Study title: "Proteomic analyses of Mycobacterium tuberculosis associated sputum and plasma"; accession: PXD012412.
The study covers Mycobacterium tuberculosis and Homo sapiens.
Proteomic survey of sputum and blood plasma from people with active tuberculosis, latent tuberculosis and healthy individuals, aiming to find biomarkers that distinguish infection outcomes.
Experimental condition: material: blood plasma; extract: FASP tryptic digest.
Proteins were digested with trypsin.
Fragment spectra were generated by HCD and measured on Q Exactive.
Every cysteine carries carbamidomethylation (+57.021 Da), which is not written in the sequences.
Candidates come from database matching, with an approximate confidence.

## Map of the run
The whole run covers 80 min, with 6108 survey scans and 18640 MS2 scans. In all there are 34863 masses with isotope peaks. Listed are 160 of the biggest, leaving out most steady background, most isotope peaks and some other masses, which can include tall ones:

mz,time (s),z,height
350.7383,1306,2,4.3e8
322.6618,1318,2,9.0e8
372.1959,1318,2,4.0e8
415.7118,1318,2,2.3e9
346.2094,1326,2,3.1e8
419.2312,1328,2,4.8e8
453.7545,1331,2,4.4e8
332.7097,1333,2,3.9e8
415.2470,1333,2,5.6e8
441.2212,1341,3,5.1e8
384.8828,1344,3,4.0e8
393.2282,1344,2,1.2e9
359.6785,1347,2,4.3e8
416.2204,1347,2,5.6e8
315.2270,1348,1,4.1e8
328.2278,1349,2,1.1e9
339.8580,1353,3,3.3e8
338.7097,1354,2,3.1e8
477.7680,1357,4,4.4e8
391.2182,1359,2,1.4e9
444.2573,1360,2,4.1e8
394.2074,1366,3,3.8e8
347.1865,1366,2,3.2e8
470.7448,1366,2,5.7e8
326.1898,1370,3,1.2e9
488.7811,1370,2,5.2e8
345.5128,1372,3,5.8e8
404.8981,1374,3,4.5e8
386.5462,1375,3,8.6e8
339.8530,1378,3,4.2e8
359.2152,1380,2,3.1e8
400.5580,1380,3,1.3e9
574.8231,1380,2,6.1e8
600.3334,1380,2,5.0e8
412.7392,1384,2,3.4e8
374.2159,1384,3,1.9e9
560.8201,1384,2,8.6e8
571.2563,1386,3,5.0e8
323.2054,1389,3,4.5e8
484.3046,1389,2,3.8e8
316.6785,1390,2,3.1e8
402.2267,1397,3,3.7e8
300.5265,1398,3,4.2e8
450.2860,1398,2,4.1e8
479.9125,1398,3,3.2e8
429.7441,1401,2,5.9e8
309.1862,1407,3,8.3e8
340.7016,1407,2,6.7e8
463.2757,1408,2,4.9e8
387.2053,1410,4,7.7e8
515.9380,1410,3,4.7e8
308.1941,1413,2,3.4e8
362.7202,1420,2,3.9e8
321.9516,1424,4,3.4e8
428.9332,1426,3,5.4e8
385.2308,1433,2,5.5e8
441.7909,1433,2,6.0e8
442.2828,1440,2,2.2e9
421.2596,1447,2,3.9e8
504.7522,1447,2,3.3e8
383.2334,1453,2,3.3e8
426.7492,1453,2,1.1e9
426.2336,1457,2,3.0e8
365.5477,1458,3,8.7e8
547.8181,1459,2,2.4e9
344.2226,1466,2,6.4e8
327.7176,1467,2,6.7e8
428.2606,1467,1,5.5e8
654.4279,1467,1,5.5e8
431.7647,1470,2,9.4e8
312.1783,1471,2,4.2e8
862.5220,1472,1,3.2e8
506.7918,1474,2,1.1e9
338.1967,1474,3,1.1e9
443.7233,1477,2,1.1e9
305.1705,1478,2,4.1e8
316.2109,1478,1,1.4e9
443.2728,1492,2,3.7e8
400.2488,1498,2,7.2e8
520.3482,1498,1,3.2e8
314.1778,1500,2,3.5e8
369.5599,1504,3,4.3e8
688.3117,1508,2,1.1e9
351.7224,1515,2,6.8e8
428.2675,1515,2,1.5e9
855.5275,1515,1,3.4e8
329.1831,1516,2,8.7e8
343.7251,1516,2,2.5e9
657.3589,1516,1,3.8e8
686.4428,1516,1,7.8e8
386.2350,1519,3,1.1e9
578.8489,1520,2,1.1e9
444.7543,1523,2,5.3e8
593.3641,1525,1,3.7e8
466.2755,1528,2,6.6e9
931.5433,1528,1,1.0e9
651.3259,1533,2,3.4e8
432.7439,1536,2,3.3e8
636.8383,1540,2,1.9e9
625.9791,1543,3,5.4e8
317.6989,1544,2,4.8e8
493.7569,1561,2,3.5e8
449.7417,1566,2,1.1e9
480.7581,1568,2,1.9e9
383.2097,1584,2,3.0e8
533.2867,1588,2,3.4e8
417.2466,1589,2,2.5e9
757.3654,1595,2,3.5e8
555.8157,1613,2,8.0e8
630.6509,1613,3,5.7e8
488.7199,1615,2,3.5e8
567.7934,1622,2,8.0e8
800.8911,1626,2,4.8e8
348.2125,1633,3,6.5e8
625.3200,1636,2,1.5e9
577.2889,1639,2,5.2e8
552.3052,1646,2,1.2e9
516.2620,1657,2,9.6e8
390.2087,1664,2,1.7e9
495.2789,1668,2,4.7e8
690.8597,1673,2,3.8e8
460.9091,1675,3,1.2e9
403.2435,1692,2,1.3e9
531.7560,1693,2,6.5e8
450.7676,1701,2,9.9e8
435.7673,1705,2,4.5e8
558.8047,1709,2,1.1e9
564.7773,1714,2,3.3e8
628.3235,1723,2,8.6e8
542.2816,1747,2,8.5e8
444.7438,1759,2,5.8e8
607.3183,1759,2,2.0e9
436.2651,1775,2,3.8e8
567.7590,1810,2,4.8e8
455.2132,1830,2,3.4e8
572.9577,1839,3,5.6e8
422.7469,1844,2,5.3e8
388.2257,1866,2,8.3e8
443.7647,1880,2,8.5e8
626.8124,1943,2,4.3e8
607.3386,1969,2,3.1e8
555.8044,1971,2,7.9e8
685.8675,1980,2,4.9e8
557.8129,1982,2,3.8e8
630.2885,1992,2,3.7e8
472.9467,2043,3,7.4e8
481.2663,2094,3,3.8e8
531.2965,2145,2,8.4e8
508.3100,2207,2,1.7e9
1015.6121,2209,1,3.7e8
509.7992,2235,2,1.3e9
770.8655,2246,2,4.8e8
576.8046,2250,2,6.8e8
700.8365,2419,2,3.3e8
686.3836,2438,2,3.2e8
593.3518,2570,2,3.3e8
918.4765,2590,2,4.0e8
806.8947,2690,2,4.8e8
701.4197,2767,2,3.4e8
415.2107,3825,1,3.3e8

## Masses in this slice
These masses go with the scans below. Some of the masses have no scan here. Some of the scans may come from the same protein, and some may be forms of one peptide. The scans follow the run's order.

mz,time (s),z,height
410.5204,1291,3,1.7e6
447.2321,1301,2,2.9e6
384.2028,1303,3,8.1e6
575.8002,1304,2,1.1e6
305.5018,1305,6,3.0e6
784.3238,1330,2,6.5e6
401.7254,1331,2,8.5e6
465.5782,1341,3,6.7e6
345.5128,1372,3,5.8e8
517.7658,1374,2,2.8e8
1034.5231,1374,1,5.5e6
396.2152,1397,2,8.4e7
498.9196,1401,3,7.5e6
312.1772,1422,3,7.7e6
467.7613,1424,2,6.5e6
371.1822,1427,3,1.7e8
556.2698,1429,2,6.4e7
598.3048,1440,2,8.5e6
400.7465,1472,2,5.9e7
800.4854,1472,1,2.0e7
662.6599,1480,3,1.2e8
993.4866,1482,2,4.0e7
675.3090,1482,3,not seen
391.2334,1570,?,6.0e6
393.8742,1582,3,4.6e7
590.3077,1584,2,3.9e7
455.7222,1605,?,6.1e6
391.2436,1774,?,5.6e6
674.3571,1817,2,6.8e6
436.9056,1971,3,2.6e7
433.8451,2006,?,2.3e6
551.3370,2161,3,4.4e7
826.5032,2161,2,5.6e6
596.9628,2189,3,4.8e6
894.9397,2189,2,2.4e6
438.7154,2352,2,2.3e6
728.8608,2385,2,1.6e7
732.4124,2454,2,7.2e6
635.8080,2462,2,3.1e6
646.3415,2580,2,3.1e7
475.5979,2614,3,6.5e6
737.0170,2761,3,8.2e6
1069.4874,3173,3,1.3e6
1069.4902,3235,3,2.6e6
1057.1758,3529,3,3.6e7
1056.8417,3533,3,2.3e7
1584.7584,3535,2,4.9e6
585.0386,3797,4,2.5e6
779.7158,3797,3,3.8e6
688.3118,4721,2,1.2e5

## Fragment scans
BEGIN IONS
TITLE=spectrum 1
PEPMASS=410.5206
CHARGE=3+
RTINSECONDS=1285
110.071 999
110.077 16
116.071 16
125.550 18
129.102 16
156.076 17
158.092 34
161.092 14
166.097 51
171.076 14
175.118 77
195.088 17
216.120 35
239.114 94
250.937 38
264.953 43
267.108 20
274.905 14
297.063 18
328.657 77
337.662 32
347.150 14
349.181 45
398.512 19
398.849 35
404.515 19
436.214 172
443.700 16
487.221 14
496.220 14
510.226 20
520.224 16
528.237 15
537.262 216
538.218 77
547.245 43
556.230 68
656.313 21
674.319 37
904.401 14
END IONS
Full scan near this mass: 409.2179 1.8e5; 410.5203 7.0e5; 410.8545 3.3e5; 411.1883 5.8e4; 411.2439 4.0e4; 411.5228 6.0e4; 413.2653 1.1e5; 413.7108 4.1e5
Top hit: HTSTEHTSSSR
Estimated probability: 0.99
Source protein: Complement component C7 (C7, P10643)
Ion assignments:
110.071,H immonium
158.092,y1-NH3
175.118,y1
239.114,b2
267.108,internal EH
328.657,y6-H2O²⁺
337.662,y6²⁺
347.150,b6²⁺
349.181,y3
404.515,precursor-H2O³⁺
436.214,y4
443.700,y8-H2O²⁺
487.221,y9-H2O²⁺
496.220,y9²⁺
528.237,a5
537.262,y5
538.218,b5-H2O
556.230,b5
656.313,y6-H2O
674.319,y6
904.401,y8

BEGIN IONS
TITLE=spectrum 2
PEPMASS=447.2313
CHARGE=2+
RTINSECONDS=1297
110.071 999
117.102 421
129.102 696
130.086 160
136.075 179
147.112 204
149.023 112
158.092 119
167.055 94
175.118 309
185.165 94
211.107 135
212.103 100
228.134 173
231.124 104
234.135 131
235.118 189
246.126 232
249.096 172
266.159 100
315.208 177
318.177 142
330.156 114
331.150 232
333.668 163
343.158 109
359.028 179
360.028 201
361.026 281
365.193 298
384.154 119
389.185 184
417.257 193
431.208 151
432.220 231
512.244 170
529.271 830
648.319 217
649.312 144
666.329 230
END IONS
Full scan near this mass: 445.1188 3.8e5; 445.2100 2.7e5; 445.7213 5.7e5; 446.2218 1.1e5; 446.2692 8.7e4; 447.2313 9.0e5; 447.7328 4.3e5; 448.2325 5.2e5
Top hit: VQHPNGNK
Estimated probability: 0.99
Source protein: Immunoglobulin heavy constant mu (IGHM, P01871) (or a close relative)
Ion assignments:
110.071,H immonium
129.102,y1-H2O
130.086,y1-NH3
147.112,y1
211.107,b2-NH3
212.103,internal PN
228.134,b2
235.118,internal HP
318.177,y3
333.668,y6²⁺
365.193,b3
389.185,y7-NH3²⁺
432.220,y4
512.244,y5-NH3
529.271,y5
666.329,y6

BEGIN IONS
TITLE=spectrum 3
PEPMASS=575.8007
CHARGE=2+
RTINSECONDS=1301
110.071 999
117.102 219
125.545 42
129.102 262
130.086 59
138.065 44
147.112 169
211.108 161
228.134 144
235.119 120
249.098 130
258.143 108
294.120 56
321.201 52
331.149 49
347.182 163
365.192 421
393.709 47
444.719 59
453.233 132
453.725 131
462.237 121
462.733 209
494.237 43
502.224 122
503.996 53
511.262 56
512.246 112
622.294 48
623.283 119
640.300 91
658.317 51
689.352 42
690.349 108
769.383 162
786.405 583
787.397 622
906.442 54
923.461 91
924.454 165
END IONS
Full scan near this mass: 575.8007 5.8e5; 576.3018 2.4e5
Against scan 2, the neutral mass is about 257.14 Da heavier. The peaks in common include that scan's b2, b3 and y1. Shifted by that mass: that scan's y4 to 689.352 (y6 here), y5 to 786.405 (y7 here), y6 to 923.461 (y8 here).
Top hit: VQHPNGNKEK
Estimated probability: 0.90
Source protein: Immunoglobulin heavy constant mu (IGHM, P01871)
Ion assignments:
110.071,H immonium
129.102,y1-H2O
130.086,y1-NH3
147.112,y1
211.108,b2-NH3
228.134,b2
235.119,internal HP
258.143,y2-H2O
347.182,b3-H2O
365.192,b3
393.709,y7²⁺
453.233,y8-H2O²⁺
453.725,y8-NH3²⁺
462.237,b4
494.237,b9-NH3²⁺
511.262,internal PNGNK
640.300,internal PNGNKE
689.352,y6
769.383,y7-NH3
786.405,y7
906.442,y8-NH3
923.461,y8

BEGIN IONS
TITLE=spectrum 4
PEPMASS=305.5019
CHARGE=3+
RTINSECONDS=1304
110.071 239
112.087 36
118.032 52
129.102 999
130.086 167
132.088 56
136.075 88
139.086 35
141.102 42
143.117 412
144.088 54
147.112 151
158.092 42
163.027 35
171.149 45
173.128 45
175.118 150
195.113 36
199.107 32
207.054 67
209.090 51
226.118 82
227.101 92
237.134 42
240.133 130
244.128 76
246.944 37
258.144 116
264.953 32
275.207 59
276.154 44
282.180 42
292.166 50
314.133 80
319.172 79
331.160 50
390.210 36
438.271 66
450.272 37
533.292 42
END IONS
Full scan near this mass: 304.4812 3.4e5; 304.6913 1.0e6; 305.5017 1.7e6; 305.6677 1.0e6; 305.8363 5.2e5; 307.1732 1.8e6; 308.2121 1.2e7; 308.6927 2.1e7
Top hit: no reliable match

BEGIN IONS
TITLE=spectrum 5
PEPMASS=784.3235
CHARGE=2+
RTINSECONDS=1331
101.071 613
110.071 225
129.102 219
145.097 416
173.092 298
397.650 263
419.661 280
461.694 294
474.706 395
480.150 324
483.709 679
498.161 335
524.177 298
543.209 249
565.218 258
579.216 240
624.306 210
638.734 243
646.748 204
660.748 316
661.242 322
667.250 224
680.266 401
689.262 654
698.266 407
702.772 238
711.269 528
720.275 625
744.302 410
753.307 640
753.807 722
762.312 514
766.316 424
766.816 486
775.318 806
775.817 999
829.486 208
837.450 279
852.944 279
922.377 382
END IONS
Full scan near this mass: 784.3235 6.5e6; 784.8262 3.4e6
Top hit: no confident match

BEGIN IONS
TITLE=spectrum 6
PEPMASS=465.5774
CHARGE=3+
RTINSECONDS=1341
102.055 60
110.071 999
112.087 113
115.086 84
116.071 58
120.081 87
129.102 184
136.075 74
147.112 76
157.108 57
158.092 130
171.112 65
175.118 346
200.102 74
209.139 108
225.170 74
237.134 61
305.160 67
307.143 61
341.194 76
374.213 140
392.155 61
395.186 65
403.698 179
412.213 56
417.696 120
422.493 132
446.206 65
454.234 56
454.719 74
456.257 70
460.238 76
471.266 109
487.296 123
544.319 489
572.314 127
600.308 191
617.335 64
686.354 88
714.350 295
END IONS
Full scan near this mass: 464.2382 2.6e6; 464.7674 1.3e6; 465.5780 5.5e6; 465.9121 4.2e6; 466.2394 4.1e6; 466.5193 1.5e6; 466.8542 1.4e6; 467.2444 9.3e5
Top hit: RLSNENHGIAQR
Estimated probability: 0.99
Source protein: Inter-alpha-trypsin inhibitor heavy chain H2 (ITIH2, P19823)
Ion assignments:
102.055,E immonium
110.071,H immonium
112.087,R-NH3 immonium
157.108,y1-H2O
158.092,y1-NH3
171.112,internal GI
175.118,y1
200.102,internal AQ
341.194,y6²⁺
374.213,y3
417.696,b7-NH3²⁺
446.206,b8-NH3²⁺
454.719,b8²⁺
471.266,b4
487.296,y4
544.319,y5
572.314,a5
600.308,b5
686.354,a6
714.350,b6

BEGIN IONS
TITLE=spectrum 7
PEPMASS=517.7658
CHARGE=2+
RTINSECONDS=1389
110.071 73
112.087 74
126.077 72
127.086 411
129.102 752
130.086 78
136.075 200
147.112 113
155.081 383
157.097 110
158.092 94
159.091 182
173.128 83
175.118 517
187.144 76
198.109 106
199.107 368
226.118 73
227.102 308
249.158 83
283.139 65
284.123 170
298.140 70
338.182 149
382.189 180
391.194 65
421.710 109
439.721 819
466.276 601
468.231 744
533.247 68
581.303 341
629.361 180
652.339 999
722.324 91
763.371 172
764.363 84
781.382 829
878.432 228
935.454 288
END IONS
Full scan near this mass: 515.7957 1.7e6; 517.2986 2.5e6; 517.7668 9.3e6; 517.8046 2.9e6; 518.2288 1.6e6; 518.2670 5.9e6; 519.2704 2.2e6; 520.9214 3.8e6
Top hit: VGPEADKYR
Estimated probability: 0.99
Source protein: Fibrinogen gamma chain (FGG, P02679)
Ion assignments:
112.087,R-NH3 immonium
127.086,internal GP-CO
129.102,a2
136.075,Y immonium
155.081,internal GP
157.097,b2
158.092,y1-NH3
175.118,y1
199.107,internal PE-CO
227.102,internal PE
284.123,internal GPE
298.140,internal PEA
338.182,y2
382.189,y6-H2O²⁺
391.194,y6²⁺
439.721,y7²⁺
466.276,y3
468.231,y8²⁺
581.303,y4
652.339,y5
763.371,y6-H2O
781.382,y6
878.432,y7
935.454,y8

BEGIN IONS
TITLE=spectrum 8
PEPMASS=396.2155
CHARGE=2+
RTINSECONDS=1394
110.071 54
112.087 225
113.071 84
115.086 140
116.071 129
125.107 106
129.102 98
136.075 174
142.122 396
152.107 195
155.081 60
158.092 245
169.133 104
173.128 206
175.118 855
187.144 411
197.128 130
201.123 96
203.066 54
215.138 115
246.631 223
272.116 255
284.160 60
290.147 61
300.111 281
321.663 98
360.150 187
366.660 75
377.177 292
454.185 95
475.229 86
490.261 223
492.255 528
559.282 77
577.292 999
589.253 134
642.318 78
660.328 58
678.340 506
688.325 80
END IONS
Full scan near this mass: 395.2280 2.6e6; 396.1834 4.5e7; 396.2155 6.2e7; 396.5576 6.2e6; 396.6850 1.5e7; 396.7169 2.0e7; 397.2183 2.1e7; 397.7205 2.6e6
Top hit: LTSLSDR
Estimated probability: 0.99
Source protein: Complement C4-A (C4A, P0C0L4) (or a close relative)
Ion assignments:
112.087,R-NH3 immonium
158.092,y1-NH3
173.128,internal SL-CO
175.118,y1
187.144,a2
197.128,b2-H2O
201.123,internal SL
203.066,internal SD
215.138,b2
284.160,b3-H2O
290.147,y2
360.150,y3-NH3
377.177,y3
490.261,y4
559.282,y5-H2O
577.292,y5
660.328,y6-H2O
678.340,y6

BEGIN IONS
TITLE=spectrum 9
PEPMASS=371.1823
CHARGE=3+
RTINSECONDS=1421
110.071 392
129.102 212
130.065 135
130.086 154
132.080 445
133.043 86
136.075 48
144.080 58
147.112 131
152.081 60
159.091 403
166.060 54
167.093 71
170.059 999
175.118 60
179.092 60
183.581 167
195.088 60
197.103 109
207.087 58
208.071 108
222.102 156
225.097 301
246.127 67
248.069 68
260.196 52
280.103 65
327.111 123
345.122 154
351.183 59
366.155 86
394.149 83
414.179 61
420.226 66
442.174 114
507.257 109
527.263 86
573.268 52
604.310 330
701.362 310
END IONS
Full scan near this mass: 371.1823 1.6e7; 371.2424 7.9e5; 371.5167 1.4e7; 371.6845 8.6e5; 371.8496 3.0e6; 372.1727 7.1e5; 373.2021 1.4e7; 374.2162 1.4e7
Top hit: WSHPPSCIK
Estimated probability: 0.99
Source protein: Complement factor H (CFH, P08603)
Ion assignments:
110.071,H immonium
129.102,y1-H2O
130.086,y1-NH3
133.043,C(cam) immonium
147.112,y1
159.091,W immonium
260.196,y2
327.111,internal PSC-H2O
345.122,internal PSC
351.183,y6²⁺
420.226,y3
442.174,internal PPSC
507.257,y4
604.310,y5
701.362,y6

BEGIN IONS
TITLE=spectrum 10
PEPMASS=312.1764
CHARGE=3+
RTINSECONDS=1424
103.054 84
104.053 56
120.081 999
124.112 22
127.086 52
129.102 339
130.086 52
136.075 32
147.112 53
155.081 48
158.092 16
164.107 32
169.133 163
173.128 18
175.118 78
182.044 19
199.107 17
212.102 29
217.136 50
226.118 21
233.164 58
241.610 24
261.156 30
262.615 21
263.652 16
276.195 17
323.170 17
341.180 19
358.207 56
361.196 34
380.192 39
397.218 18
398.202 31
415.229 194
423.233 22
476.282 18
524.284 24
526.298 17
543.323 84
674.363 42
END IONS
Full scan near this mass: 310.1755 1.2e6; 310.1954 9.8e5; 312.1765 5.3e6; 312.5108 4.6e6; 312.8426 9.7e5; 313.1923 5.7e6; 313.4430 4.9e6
Top hit: FLMKGPNK
Estimated probability: 0.99
Source protein: Complement factor H (CFH, P08603)
Ion assignments:
104.053,M immonium
120.081,F immonium
127.086,internal GP-CO
129.102,y1-H2O
130.086,y1-NH3
147.112,y1
155.081,internal GP
212.102,internal PN
233.164,a2
261.156,b2
263.652,y5-NH3²⁺
341.180,y3-NH3
358.207,y3
397.218,y4-H2O
398.202,y4-NH3
415.229,y4
526.298,y5-NH3
543.323,y5
674.363,b6

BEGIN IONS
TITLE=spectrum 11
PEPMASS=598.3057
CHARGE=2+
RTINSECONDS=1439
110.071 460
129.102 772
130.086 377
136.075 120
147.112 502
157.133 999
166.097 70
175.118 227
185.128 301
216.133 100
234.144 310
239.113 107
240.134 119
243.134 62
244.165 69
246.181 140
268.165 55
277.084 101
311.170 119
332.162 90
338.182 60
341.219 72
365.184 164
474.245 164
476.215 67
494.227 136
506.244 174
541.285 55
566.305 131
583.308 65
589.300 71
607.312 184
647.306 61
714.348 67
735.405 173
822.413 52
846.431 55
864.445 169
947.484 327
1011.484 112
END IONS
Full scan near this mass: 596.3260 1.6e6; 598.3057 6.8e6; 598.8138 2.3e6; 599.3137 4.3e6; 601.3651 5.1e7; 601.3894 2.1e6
Top hit: AIM(ox)EKLEMSK
Estimated probability: 0.99
Source protein: Plasma protease C1 inhibitor (SERPING1, P05155)
Ion assignments:
129.102,y1-H2O
130.086,y1-NH3
147.112,y1
157.133,a2
185.128,b2
216.133,y2-H2O
234.144,y2
243.134,internal LE
268.165,b3-CH4SO
277.084,internal M(ox)E
332.162,b3
365.184,y3
474.245,y8-CH4SO²⁺
476.215,y4-H2O
494.227,y4
506.244,y8²⁺
566.305,precursor-CH4SO²⁺
589.300,b5
607.312,y5
735.405,y6
846.431,y7-H2O
864.445,y7
947.484,y8-CH4SO
1011.484,y8

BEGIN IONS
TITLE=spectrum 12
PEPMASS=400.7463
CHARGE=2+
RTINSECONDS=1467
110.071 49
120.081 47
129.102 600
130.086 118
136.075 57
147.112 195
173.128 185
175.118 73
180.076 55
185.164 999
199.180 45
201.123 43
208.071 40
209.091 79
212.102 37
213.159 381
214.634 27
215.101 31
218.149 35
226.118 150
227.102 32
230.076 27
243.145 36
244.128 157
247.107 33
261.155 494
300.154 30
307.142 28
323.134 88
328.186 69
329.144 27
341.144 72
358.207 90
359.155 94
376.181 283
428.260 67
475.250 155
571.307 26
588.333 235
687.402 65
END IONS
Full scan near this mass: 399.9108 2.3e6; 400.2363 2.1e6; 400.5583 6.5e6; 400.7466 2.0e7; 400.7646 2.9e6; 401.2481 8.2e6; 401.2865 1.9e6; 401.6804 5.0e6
Top hit: IVLVDNK
Estimated probability: 0.99
Source protein: Immunoglobulin J chain (JCHAIN, P01591)
Ion assignments:
129.102,y1-H2O
130.086,y1-NH3
147.112,y1
185.164,a2
213.159,b2
215.101,internal VD
230.076,internal DN
243.145,y2-H2O
244.128,y2-NH3
261.155,y2
328.186,internal LVD
329.144,internal VDN
359.155,y3-NH3
376.181,y3
475.250,y4
571.307,y5-NH3
588.333,y5
687.402,y6

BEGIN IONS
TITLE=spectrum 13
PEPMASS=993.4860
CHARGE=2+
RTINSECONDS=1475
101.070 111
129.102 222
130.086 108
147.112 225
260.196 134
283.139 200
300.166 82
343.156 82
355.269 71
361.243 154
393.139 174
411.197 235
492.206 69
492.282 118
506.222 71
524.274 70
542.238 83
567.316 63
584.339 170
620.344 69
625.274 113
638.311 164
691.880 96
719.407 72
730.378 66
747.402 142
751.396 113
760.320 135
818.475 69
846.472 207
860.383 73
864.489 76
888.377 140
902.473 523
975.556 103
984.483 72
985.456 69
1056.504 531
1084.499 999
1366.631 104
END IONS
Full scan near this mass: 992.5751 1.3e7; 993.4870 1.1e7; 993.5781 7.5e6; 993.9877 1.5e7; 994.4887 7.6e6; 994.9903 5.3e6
Top hit: SGQSEDRQPVPGQQMTLK
Estimated probability: 0.99
Source protein: Complement C3 (C3, P01024)
Ion assignments:
101.070,Q immonium
129.102,y1-H2O
130.086,y1-NH3
147.112,y1
260.196,y2
283.139,internal PGQ
361.243,y3
411.197,internal PGQQ
492.282,y4
542.238,internal PGQQM
620.344,y5
691.880,y12²⁺
760.320,b7
860.383,a8
888.377,b8
902.473,y8
984.483,precursor-H2O²⁺
1056.504,a10
1084.499,b10
1366.631,b13

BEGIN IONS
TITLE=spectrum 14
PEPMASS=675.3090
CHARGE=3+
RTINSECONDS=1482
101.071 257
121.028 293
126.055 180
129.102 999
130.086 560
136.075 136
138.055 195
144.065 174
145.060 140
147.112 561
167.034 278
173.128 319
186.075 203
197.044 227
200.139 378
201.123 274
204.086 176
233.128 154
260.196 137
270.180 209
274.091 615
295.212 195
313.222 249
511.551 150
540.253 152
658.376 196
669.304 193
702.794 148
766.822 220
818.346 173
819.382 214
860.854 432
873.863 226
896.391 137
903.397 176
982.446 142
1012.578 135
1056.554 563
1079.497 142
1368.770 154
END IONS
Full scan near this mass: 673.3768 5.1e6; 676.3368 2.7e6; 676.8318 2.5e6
Top hit: SGQSEDRQPVPGQQMTLK + a calcium ion in place of two protons (+37.947 Da) (site open)
Estimated probability: 0.40
Source protein: Complement C3 (C3, P01024), if the peptide is right
Ion assignments:
101.071,Q immonium
129.102,y1-H2O
130.086,y1-NH3
145.060,b2
147.112,y1
260.196,y2
669.304,precursor-H2O³⁺
702.794,b13²⁺
766.822,b14²⁺
873.863,b16-H2O²⁺

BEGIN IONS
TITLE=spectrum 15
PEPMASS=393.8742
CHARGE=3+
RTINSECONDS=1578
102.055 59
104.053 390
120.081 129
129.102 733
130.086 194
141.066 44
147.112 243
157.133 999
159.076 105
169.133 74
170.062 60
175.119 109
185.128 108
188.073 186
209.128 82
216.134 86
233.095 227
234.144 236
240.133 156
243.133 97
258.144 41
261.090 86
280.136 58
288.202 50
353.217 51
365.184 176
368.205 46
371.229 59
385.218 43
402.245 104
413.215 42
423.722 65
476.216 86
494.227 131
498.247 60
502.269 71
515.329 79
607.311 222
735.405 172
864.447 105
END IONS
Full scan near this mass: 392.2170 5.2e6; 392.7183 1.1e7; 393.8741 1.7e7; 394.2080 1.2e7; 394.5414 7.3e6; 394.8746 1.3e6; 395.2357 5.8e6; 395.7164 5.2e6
Compared with scan 11, the neutral mass is about 16.00 Da lighter. Shared peaks include scan 11's b2, y1, y2, y3, y4, y5, y6 and y7. Moved by the same mass, divided by the ion's charge: scan 11's y8²⁺ to 498.247.
Top hit: AIMEKLEMSK
Estimated probability: 0.99
Source protein: Plasma protease C1 inhibitor (SERPING1, P05155)
Ion assignments:
102.055,E immonium
104.053,M immonium
129.102,y1-H2O
130.086,y1-NH3
147.112,y1
157.133,a2
185.128,b2
216.134,y2-H2O
233.095,internal ME-CO
234.144,y2
240.133,internal EK-H2O
243.133,internal LE
258.144,internal EK
261.090,internal ME
353.217,internal EKL-H2O
365.184,y3
368.205,y6²⁺
371.229,internal EKL
423.722,y7-H2O²⁺
476.216,y4-H2O
494.227,y4
498.247,y8²⁺
502.269,internal IMEK
607.311,y5
735.405,y6
864.447,y7

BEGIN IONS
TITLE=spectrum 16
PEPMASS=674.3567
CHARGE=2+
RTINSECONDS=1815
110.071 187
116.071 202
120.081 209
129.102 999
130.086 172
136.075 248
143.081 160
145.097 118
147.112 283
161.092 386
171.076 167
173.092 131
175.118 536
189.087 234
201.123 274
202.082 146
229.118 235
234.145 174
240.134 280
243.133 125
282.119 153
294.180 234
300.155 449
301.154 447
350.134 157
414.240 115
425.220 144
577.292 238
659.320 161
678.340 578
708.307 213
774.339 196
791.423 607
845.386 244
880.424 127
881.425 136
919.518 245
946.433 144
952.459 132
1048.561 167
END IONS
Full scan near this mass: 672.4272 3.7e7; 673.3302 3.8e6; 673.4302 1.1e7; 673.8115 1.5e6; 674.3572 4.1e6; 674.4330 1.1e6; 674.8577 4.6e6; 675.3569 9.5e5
Relative to scan 8, this peptide measures about 556.28 Da heavier. The peaks in common include that scan's y1, y5 and y6.
Top hit: ADLEKLTSLSDR
Estimated probability: 0.99
Source protein: Complement C4-A (C4A, P0C0L4) (or a close relative)
Ion assignments:
175.118,y1
300.155,b3
577.292,y5
678.340,y6
791.423,y7
919.518,y8
1048.561,y9

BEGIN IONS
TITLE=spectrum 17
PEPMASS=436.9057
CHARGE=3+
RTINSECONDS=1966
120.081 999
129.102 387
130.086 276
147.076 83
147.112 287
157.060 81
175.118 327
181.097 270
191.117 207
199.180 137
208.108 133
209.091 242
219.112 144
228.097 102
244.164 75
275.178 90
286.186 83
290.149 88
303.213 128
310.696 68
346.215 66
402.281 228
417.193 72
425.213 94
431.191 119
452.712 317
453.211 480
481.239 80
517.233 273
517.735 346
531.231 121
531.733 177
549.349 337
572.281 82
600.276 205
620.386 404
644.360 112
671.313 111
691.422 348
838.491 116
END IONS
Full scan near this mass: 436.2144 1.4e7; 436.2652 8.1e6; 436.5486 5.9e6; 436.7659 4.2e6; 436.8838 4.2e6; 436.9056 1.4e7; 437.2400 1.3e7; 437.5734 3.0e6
Top hit: QPSSAFAAFVKR
Estimated probability: 0.99
Source protein: Complement C3 (C3, P01024)
Ion assignments:
120.081,F immonium
175.118,y1
191.117,internal AF-CO
208.108,b2-H2O
209.091,b2-NH3
219.112,internal AF
275.178,y4²⁺
286.186,y2-NH3
290.149,internal AFA
303.213,y2
310.696,y5²⁺
346.215,y6²⁺
402.281,y3
453.211,b5-H2O
549.349,y4
600.276,b6-H2O
620.386,y5
671.313,b7-H2O
691.422,y6
838.491,y7

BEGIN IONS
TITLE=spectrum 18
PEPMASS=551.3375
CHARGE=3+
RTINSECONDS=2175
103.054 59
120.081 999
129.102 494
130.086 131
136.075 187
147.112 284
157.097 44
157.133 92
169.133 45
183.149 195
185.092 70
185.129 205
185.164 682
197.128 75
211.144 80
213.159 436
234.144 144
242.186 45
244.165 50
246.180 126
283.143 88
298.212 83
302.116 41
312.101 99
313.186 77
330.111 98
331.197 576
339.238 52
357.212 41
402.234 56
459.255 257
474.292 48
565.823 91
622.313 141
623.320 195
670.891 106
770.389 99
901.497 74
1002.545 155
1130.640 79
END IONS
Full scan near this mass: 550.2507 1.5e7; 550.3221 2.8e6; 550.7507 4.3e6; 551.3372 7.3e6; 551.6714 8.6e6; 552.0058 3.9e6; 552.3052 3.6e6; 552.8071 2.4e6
Top hit: VIVPLKTGLQEVEVK
Estimated probability: 0.99
Source protein: Complement C3 (C3, P01024)
Ion assignments:
129.102,y1-H2O
130.086,y1-NH3
147.112,y1
185.164,a2
213.159,b2
246.180,y2
339.238,internal PLK
357.212,y3-H2O
474.292,y4
565.823,y10²⁺
670.891,y12²⁺
901.497,y8
1002.545,y9
1130.640,y10

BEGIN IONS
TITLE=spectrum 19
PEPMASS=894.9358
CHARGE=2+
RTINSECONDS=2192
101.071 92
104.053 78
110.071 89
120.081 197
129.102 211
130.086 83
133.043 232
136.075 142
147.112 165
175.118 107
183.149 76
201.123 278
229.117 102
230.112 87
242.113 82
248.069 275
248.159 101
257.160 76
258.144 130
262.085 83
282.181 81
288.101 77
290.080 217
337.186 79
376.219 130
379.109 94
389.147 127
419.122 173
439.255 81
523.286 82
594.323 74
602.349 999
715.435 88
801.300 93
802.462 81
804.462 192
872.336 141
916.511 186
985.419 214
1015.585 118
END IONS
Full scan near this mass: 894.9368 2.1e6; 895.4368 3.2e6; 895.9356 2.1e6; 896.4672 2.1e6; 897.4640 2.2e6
Top hit: SCMVGHEALPLAFTQK
Estimated probability: 0.99
Source protein: Immunoglobulin heavy constant alpha 1 (IGHA1, P01876) (or a close relative)
Ion assignments:
101.071,Q immonium
104.053,M immonium
110.071,H immonium
120.081,F immonium
129.102,y1-H2O
130.086,y1-NH3
133.043,C(cam) immonium
147.112,y1
248.069,b2
257.160,y2-H2O
258.144,y2-NH3
282.181,internal ALP
376.219,y3
379.109,b3
523.286,y4
594.323,y5
801.300,b7
804.462,y7
872.336,b8
985.419,b9

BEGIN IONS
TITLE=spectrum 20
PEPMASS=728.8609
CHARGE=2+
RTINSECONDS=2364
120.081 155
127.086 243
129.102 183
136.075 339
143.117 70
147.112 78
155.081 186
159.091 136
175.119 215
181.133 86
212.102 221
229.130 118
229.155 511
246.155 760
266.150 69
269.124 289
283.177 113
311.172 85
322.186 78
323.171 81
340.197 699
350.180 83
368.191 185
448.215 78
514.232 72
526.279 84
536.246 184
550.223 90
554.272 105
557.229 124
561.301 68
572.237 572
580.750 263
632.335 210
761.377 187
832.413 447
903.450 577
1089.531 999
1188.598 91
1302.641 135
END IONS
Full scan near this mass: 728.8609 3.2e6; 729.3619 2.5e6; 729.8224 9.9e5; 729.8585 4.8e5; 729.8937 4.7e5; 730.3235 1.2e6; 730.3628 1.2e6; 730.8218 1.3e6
Top hit: GPGGAWAAEVISN(deam)AR
Estimated probability: 0.99
Source protein: Serum amyloid A-2 protein (SAA2, P0DJI9)
Ion assignments:
127.086,a2
155.081,b2
159.091,W immonium
175.119,y1
212.102,b3
229.130,y2-NH3
246.155,y2
269.124,b4
448.215,y4
561.301,y5
1188.598,y11
1302.641,y13

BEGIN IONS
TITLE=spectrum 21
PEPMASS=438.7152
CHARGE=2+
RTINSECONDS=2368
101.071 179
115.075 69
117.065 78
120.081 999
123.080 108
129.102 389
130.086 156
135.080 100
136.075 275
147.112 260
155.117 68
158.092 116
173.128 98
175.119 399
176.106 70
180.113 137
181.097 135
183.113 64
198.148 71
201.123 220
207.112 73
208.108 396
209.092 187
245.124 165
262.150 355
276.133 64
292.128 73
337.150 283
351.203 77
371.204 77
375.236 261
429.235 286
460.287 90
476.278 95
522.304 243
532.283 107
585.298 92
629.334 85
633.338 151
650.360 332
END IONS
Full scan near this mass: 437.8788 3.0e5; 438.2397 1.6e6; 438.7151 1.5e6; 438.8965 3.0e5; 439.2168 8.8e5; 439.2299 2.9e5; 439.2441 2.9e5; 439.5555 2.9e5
Top hit: SGFSFGFK
Estimated probability: 0.90
Source protein: Complement component C8 beta chain (C8B, P07358)
Ion assignments:
117.065,a2
120.081,F immonium
129.102,y1-H2O
130.086,y1-NH3
147.112,y1
292.128,b3
351.203,y3
585.298,y5

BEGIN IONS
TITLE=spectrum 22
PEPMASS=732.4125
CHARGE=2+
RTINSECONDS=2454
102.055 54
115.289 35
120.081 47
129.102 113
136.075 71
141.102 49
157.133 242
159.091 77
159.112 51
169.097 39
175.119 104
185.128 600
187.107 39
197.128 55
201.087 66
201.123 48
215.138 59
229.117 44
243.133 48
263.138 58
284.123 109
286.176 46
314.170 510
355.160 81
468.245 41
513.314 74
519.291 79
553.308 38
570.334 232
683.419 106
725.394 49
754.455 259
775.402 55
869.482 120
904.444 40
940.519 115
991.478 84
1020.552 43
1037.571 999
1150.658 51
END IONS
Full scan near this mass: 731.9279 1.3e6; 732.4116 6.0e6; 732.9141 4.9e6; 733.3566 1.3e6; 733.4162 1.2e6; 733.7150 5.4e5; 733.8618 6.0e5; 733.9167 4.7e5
Top hit: LAELPADALGPLQR
Estimated probability: 0.99
Source protein: Insulin-like growth factor-binding protein complex acid labile subunit (IGFALS, P35858)
Ion assignments:
102.055,E immonium
141.102,internal PA-CO
157.133,a2
169.097,internal PA
175.119,y1
185.128,b2
201.087,internal AE
215.138,internal EL-CO
243.133,internal EL
284.123,internal PAD
286.176,a3
314.170,b3
355.160,internal PADA
468.245,internal PADAL
513.314,y4
519.291,y10²⁺
553.308,y5-NH3
570.334,y5
683.419,y6
754.455,y7
869.482,y8
940.519,y9
1020.552,y10-NH3
1037.571,y10
1150.658,y11

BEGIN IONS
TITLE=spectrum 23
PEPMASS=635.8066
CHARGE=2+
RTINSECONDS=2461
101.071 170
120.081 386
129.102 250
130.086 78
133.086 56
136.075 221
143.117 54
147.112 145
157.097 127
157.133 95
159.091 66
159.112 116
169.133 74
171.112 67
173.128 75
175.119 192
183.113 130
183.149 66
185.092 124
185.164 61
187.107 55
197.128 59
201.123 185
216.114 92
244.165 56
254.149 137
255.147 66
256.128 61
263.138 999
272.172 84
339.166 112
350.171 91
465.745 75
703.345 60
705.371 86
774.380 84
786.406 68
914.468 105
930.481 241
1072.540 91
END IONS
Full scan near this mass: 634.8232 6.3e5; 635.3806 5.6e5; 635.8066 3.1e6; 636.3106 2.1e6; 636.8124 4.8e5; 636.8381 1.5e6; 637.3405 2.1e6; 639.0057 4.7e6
Top hit: KVETNMAFSPF
Estimated probability: 0.75
Source protein: Plasma protease C1 inhibitor (SERPING1, P05155), if the peptide is right
Ion assignments:
120.081,F immonium
263.138,y2
350.171,y3
703.345,b6
774.380,b7

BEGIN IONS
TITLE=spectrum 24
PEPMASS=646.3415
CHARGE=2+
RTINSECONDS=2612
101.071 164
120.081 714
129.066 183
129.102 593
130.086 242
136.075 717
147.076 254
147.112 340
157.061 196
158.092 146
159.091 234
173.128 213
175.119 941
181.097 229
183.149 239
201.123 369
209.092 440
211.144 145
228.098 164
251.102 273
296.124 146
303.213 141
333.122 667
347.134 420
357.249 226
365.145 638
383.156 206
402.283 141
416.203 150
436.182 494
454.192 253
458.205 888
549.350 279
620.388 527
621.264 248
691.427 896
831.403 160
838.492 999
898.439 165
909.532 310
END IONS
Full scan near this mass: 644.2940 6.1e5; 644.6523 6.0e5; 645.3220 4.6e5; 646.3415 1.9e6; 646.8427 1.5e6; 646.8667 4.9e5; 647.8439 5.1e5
Against scan 17, the neutral mass is about 17.03 Da lighter. The peaks in common include scan 17's y1, y2, y3, y4, y5, y6 and y7.
Top hit: (pyro)-QPSSAFAAFVKR
Estimated probability: 0.99
Source protein: Complement C3 (C3, P01024)
Ion assignments:
101.071,Q immonium
120.081,F immonium
158.092,y1-NH3
175.119,y1
181.097,a2
209.092,b2
296.124,b3
303.213,y2
365.145,b4-H2O
383.156,b4
402.283,y3
436.182,b5-H2O
454.192,b5
549.350,y4
620.388,y5
691.427,y6
838.492,y7
909.532,y8

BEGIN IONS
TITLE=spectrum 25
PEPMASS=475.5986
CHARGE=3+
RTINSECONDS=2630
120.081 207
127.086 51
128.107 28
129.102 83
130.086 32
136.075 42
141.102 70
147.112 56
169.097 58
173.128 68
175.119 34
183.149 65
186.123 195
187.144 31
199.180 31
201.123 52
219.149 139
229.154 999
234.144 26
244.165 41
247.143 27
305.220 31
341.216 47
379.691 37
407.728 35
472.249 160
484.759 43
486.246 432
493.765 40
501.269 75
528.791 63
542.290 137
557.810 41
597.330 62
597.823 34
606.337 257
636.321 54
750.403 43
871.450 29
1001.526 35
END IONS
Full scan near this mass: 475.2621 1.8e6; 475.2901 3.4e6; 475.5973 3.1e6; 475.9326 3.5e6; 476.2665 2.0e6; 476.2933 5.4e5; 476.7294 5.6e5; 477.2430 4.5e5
Top hit: NVPLPVIAELPPK with a calcium ion in place of two protons (+37.947 Da); the site is not settled
Estimated probability: 0.90
Source protein: Immunoglobulin heavy constant mu (IGHM, P01871) (or a close relative)
Ion assignments:
129.102,y1-H2O
130.086,y1-NH3
147.112,y1
186.123,a2
244.165,y2
341.216,y3
501.269,y9²⁺
557.810,y10²⁺
597.330,y11-H2O²⁺
597.823,y11-NH3²⁺
606.337,y11²⁺
1001.526,y9

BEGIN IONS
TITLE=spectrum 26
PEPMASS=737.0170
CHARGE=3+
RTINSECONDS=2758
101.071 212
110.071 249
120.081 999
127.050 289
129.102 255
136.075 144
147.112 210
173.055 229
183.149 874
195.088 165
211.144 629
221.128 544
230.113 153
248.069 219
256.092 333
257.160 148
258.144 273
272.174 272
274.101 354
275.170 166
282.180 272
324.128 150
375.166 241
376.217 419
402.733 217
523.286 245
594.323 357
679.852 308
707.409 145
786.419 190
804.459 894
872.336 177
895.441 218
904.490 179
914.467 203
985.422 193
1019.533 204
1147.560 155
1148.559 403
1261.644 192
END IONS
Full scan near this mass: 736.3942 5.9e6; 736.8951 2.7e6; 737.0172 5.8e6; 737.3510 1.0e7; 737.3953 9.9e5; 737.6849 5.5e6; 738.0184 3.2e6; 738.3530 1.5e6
Compared with scan 19, the neutral mass is about 420.17 Da heavier. Recurring here: that scan's y1, y3, y4, y5 and y7.
Top hit: GDTFSCMVGHEALPLAFTQK
Estimated probability: 0.90
Source protein: Immunoglobulin heavy constant alpha 1 (IGHA1, P01876)
Ion assignments:
101.071,Q immonium
110.071,H immonium
120.081,F immonium
129.102,y1-H2O
147.112,y1
173.055,b2
183.149,internal LP-CO
195.088,internal GH
211.144,internal LP
230.113,internal TQ
248.069,internal SC
256.092,b3-H2O
257.160,y2-H2O
258.144,y2-NH3
274.101,b3
275.170,y2
282.180,internal ALP
324.128,internal GHE
376.217,y3
402.733,y7²⁺
523.286,y4
594.323,y5
707.409,y6
804.459,y7

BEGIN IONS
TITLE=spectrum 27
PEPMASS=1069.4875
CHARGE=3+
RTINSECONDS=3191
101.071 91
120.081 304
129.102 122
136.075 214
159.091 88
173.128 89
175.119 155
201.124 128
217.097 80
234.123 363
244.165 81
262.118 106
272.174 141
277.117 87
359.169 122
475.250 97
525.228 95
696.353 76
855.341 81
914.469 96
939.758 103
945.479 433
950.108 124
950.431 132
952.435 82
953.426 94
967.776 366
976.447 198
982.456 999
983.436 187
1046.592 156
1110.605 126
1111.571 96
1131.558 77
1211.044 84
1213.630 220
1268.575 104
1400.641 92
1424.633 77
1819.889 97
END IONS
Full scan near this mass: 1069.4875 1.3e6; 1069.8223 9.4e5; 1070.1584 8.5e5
Top hit: NFPPSQDASGDLYTTSSQLTLPATQCLAGK + a calcium ion in place of two protons (+37.947 Da) (site open)
Estimated probability: 0.40
Source protein: Immunoglobulin heavy constant alpha 1 (IGHA1, P01876), if the peptide is right
Ion assignments:
101.071,Q immonium
120.081,F immonium
129.102,y1-H2O
136.075,Y immonium
234.123,a2
262.118,b2
359.169,b3
525.228,internal PPSQD
945.479,y9
982.456,y28³⁺
1211.044,y23²⁺
1268.575,y24²⁺
1424.633,y27²⁺

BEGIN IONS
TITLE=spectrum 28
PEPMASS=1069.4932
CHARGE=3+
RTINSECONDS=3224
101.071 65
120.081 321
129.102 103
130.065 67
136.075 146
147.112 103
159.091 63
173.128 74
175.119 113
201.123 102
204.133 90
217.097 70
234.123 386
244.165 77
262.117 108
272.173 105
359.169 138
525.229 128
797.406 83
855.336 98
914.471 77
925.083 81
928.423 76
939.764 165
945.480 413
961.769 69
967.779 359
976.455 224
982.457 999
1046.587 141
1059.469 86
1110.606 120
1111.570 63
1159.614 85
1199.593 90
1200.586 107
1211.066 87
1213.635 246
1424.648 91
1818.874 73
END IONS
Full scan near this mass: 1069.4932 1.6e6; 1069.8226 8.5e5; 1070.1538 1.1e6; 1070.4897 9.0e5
Top hit: NFPPSQDASGDLYTTSSQLTLPATQCLAGK, carrying a potassium ion in place of a proton (+37.956 Da) at an undetermined site
Estimated probability: 0.40
Source protein: Immunoglobulin heavy constant alpha 1 (IGHA1, P01876), if the peptide is right
Ion assignments:
101.071,Q immonium
120.081,F immonium
129.102,y1-H2O
136.075,Y immonium
147.112,y1
204.133,y2
234.123,a2
262.117,b2
359.169,b3
525.229,internal PPSQD
945.480,y9
982.457,y28³⁺
1159.614,y11
1211.066,y23²⁺
1424.648,y27²⁺

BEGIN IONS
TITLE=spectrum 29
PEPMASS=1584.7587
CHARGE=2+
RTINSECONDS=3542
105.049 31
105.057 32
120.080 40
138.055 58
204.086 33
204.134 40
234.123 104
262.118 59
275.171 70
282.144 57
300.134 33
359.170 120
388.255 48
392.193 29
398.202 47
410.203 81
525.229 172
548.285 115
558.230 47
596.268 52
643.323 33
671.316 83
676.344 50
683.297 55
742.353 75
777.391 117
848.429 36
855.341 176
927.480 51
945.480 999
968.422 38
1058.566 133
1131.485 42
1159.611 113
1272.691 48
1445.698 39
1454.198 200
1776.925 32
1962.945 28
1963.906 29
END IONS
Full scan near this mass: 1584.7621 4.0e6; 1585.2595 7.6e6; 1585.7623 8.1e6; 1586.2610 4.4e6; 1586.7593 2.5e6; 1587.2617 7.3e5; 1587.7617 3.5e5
Top hit: NFPPSQDASGDLYTTSSQLTLPATQCLAGK
Estimated probability: 0.98
Source protein: Immunoglobulin heavy constant alpha 1 (IGHA1, P01876)
Ion assignments:
120.080,F immonium
204.134,y2
234.123,a2
262.118,b2
275.171,y3
282.144,internal PPS
359.170,b3
388.255,y4
398.202,internal PATQ
410.203,internal PPSQ
525.229,internal PPSQD
548.285,y5
558.230,internal PATQC
596.268,internal PPSQDA
643.323,a6
671.316,b6
676.344,y6
777.391,y7
848.429,y8
945.480,y9
1058.566,y10
1159.611,y11
1272.691,y12
1445.698,y28-NH3²⁺
1454.198,y28²⁺
1776.925,y17

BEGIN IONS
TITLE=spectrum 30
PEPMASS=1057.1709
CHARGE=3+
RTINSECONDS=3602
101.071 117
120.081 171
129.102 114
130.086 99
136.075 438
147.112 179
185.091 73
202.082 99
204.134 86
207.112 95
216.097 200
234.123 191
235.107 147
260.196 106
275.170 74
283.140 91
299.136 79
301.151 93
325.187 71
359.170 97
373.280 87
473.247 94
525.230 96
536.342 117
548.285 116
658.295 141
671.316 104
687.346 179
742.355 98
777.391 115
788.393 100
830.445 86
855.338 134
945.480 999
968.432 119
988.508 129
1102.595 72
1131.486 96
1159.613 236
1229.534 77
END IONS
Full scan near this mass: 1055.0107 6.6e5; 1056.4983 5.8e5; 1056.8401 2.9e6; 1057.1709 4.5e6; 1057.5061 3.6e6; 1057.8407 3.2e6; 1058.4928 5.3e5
Top hit: NFPPSQDASGDLYTTSSQLTLPATQCLAGK with an M+1 precursor
Estimated probability: 0.55
Alternatives: NFPPSQDASGDLYTTSSQ(deam)LTLPATQCLAGK (prob. 0.30)
The extra dalton could be deamidation or an isotope peak.
Source protein: Immunoglobulin heavy constant alpha 1 (IGHA1, P01876)
Ion assignments (best match):
101.071,Q immonium
120.081,F immonium
129.102,y1-H2O
130.086,y1-NH3
136.075,Y immonium
147.112,y1
185.091,internal PS
204.134,y2
216.097,internal SQ
234.123,a2
275.170,y3
283.140,internal ATQ-H2O
301.151,internal ATQ
359.170,b3
473.247,y9²⁺
525.230,internal PPSQD
548.285,y5
671.316,b6
777.391,y7
945.480,y9
1159.613,y11
1229.534,b12

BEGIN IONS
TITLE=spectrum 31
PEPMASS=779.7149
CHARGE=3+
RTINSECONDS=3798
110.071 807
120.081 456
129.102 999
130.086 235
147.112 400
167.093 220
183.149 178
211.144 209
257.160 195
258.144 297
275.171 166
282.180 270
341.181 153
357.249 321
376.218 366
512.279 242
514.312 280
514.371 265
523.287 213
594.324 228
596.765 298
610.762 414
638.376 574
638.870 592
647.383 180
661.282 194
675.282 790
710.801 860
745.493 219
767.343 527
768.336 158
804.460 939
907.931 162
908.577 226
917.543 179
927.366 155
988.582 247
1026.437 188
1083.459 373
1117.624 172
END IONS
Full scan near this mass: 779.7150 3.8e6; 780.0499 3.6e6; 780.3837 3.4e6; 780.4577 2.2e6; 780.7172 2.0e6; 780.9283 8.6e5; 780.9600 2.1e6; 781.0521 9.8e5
Relative to scan 26, the neutral mass is about 128.09 Da heavier. Shared peaks include that scan's y1, y2, y3, y4, y5 and y7.
Top hit: KGDTFSCMVGHEALPLAFTQK
Estimated probability: 0.99
Source protein: Immunoglobulin heavy constant alpha 1 (IGHA1, P01876)
Ion assignments:
110.071,H immonium
120.081,F immonium
129.102,y1-H2O
130.086,y1-NH3
147.112,y1
183.149,internal LP-CO
211.144,internal LP
257.160,y2-H2O
258.144,y2-NH3
275.171,y2
282.180,internal ALP
376.218,y3
523.287,y4
594.324,y5
610.762,b11²⁺
675.282,b12²⁺
710.801,b13²⁺
767.343,b14²⁺
804.460,y7
907.931,b17²⁺
917.543,y8
927.366,b8
988.582,y9
1026.437,b9
1083.459,b10
1117.624,y10

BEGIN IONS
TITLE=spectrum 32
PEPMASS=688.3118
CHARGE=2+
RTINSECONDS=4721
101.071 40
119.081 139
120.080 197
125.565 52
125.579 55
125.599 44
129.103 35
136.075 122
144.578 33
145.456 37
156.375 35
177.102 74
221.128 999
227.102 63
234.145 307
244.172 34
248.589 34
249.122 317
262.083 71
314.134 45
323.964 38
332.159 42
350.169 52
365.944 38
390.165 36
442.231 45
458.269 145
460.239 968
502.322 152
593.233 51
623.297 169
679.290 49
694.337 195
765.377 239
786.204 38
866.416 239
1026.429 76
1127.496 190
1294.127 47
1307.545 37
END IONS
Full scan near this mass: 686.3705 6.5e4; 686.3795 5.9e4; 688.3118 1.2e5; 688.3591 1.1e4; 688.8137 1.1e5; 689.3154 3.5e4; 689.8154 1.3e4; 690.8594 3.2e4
Top hit: TFTCTAAYPESK
Estimated probability: 0.99
Source protein: Immunoglobulin heavy constant alpha 1 (IGHA1, P01876)
Ion assignments:
120.080,F immonium
129.103,y1-H2O
136.075,Y immonium
221.128,a2
227.102,internal PE
234.145,y2
249.122,b2
262.083,internal TC
314.134,internal PES
332.159,b3-H2O
350.169,b3
390.165,internal YPE
442.231,y4-H2O
460.239,y4
593.233,b5-H2O
623.297,y5
694.337,y6
765.377,y7
866.416,y8
1127.496,y10

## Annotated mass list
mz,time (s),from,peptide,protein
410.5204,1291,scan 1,HTSTEHTSSSR,C7
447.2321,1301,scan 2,VQHPNGNK,IGHM (or a close relative)
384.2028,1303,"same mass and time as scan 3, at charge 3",VQHPNGNKEK,IGHM
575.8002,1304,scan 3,VQHPNGNKEK,IGHM
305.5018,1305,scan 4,unknown,-
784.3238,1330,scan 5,unknown,-
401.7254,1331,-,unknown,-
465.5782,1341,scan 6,RLSNENHGIAQR,ITIH2
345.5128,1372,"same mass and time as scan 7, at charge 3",VGPEADKYR,FGG
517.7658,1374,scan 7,VGPEADKYR,FGG
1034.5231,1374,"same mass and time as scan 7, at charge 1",VGPEADKYR,FGG
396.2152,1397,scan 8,LTSLSDR,C4A (or a close relative)
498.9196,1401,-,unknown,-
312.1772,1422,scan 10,FLMKGPNK,CFH
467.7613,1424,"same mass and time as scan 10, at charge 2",FLMKGPNK,CFH
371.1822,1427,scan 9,WSHPPSCIK,CFH
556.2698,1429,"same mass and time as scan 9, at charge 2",WSHPPSCIK,CFH
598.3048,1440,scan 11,AIM(ox)EKLEMSK,SERPING1
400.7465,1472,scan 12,IVLVDNK,JCHAIN
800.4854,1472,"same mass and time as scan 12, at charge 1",IVLVDNK,JCHAIN
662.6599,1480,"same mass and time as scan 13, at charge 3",SGQSEDRQPVPGQQMTLK,C3
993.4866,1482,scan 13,SGQSEDRQPVPGQQMTLK,C3
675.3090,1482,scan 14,SGQSEDRQPVPGQQMTLK + a calcium ion in place of two protons (+37.947 Da) (site open) (only a guess),"C3, if the peptide is right"
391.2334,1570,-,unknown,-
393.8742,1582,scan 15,AIMEKLEMSK,SERPING1
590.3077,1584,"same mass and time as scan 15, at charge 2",AIMEKLEMSK,SERPING1
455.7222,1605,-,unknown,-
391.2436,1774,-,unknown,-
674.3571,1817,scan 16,ADLEKLTSLSDR,C4A (or a close relative)
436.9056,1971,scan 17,QPSSAFAAFVKR,C3
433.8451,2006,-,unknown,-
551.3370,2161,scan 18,VIVPLKTGLQEVEVK,C3
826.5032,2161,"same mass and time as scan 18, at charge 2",VIVPLKTGLQEVEVK,C3
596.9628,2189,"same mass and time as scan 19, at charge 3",SCMVGHEALPLAFTQK,IGHA1 (or a close relative)
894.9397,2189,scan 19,SCMVGHEALPLAFTQK,IGHA1 (or a close relative)
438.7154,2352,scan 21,SGFSFGFK,C8B
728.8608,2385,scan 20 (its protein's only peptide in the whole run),GPGGAWAAEVISN(deam)AR,SAA2 (rests on one peptide)
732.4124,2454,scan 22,LAELPADALGPLQR,IGFALS
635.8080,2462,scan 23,KVETNMAFSPF (uncertain),"SERPING1, if the peptide is right"
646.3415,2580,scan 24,(pyro)-QPSSAFAAFVKR,C3
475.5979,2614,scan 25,NVPLPVIAELPPK with a calcium ion in place of two protons (+37.947 Da); the site is not settled,IGHM (or a close relative)
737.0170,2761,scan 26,GDTFSCMVGHEALPLAFTQK,IGHA1
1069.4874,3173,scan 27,NFPPSQDASGDLYTTSSQLTLPATQCLAGK with a calcium ion in place of two protons (+37.947 Da) (unlocalised) (only a guess),"IGHA1, if the peptide is right"
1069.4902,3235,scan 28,"NFPPSQDASGDLYTTSSQLTLPATQCLAGK and a potassium ion in place of a proton (+37.956 Da), position not fixed by the fragments (only a guess)","IGHA1, if the peptide is right"
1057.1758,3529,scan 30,NFPPSQDASGDLYTTSSQLTLPATQCLAGK with an M+1 precursor (uncertain),IGHA1
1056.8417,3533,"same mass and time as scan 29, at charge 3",NFPPSQDASGDLYTTSSQLTLPATQCLAGK,IGHA1
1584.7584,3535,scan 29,NFPPSQDASGDLYTTSSQLTLPATQCLAGK,IGHA1
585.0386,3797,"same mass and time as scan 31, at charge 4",KGDTFSCMVGHEALPLAFTQK,IGHA1
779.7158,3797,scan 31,KGDTFSCMVGHEALPLAFTQK,IGHA1
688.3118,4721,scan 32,TFTCTAAYPESK,IGHA1

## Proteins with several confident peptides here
- Scans 2, 3 and 25: 3 peptides of Immunoglobulin heavy constant mu (IGHM, P01871). These scans cover residues 90-112 of its 474 residues. 2 of the peptides could also come from a close relative.
- Scans 8 and 16: 2 peptides of Complement C4-A (C4A, P0C0L4). These scans cover residues 1499-1510 of its 1744 residues. Each could also come from a close relative.
- Scans 9 and 10: 2 peptides of Complement factor H (CFH, P08603). These scans cover residues 663-670 and 978-986 of its 1231 residues.
- Scans 13, 17, 18 and 24: 3 peptides of Complement C3 (C3, P01024). These scans cover residues 567-584, 899-913 and 1061-1072 of its 1663 residues. Scan 14 may belong here too.
- Scans 19, 26, 29, 30, 31 and 32: 5 peptides of Immunoglobulin heavy constant alpha 1 (IGHA1, P01876). These scans cover residues 52-81, 201-212 and 307-327 of its 398 residues. 1 of the peptides could also come from a close relative. Scans 27 and 28 may belong here too.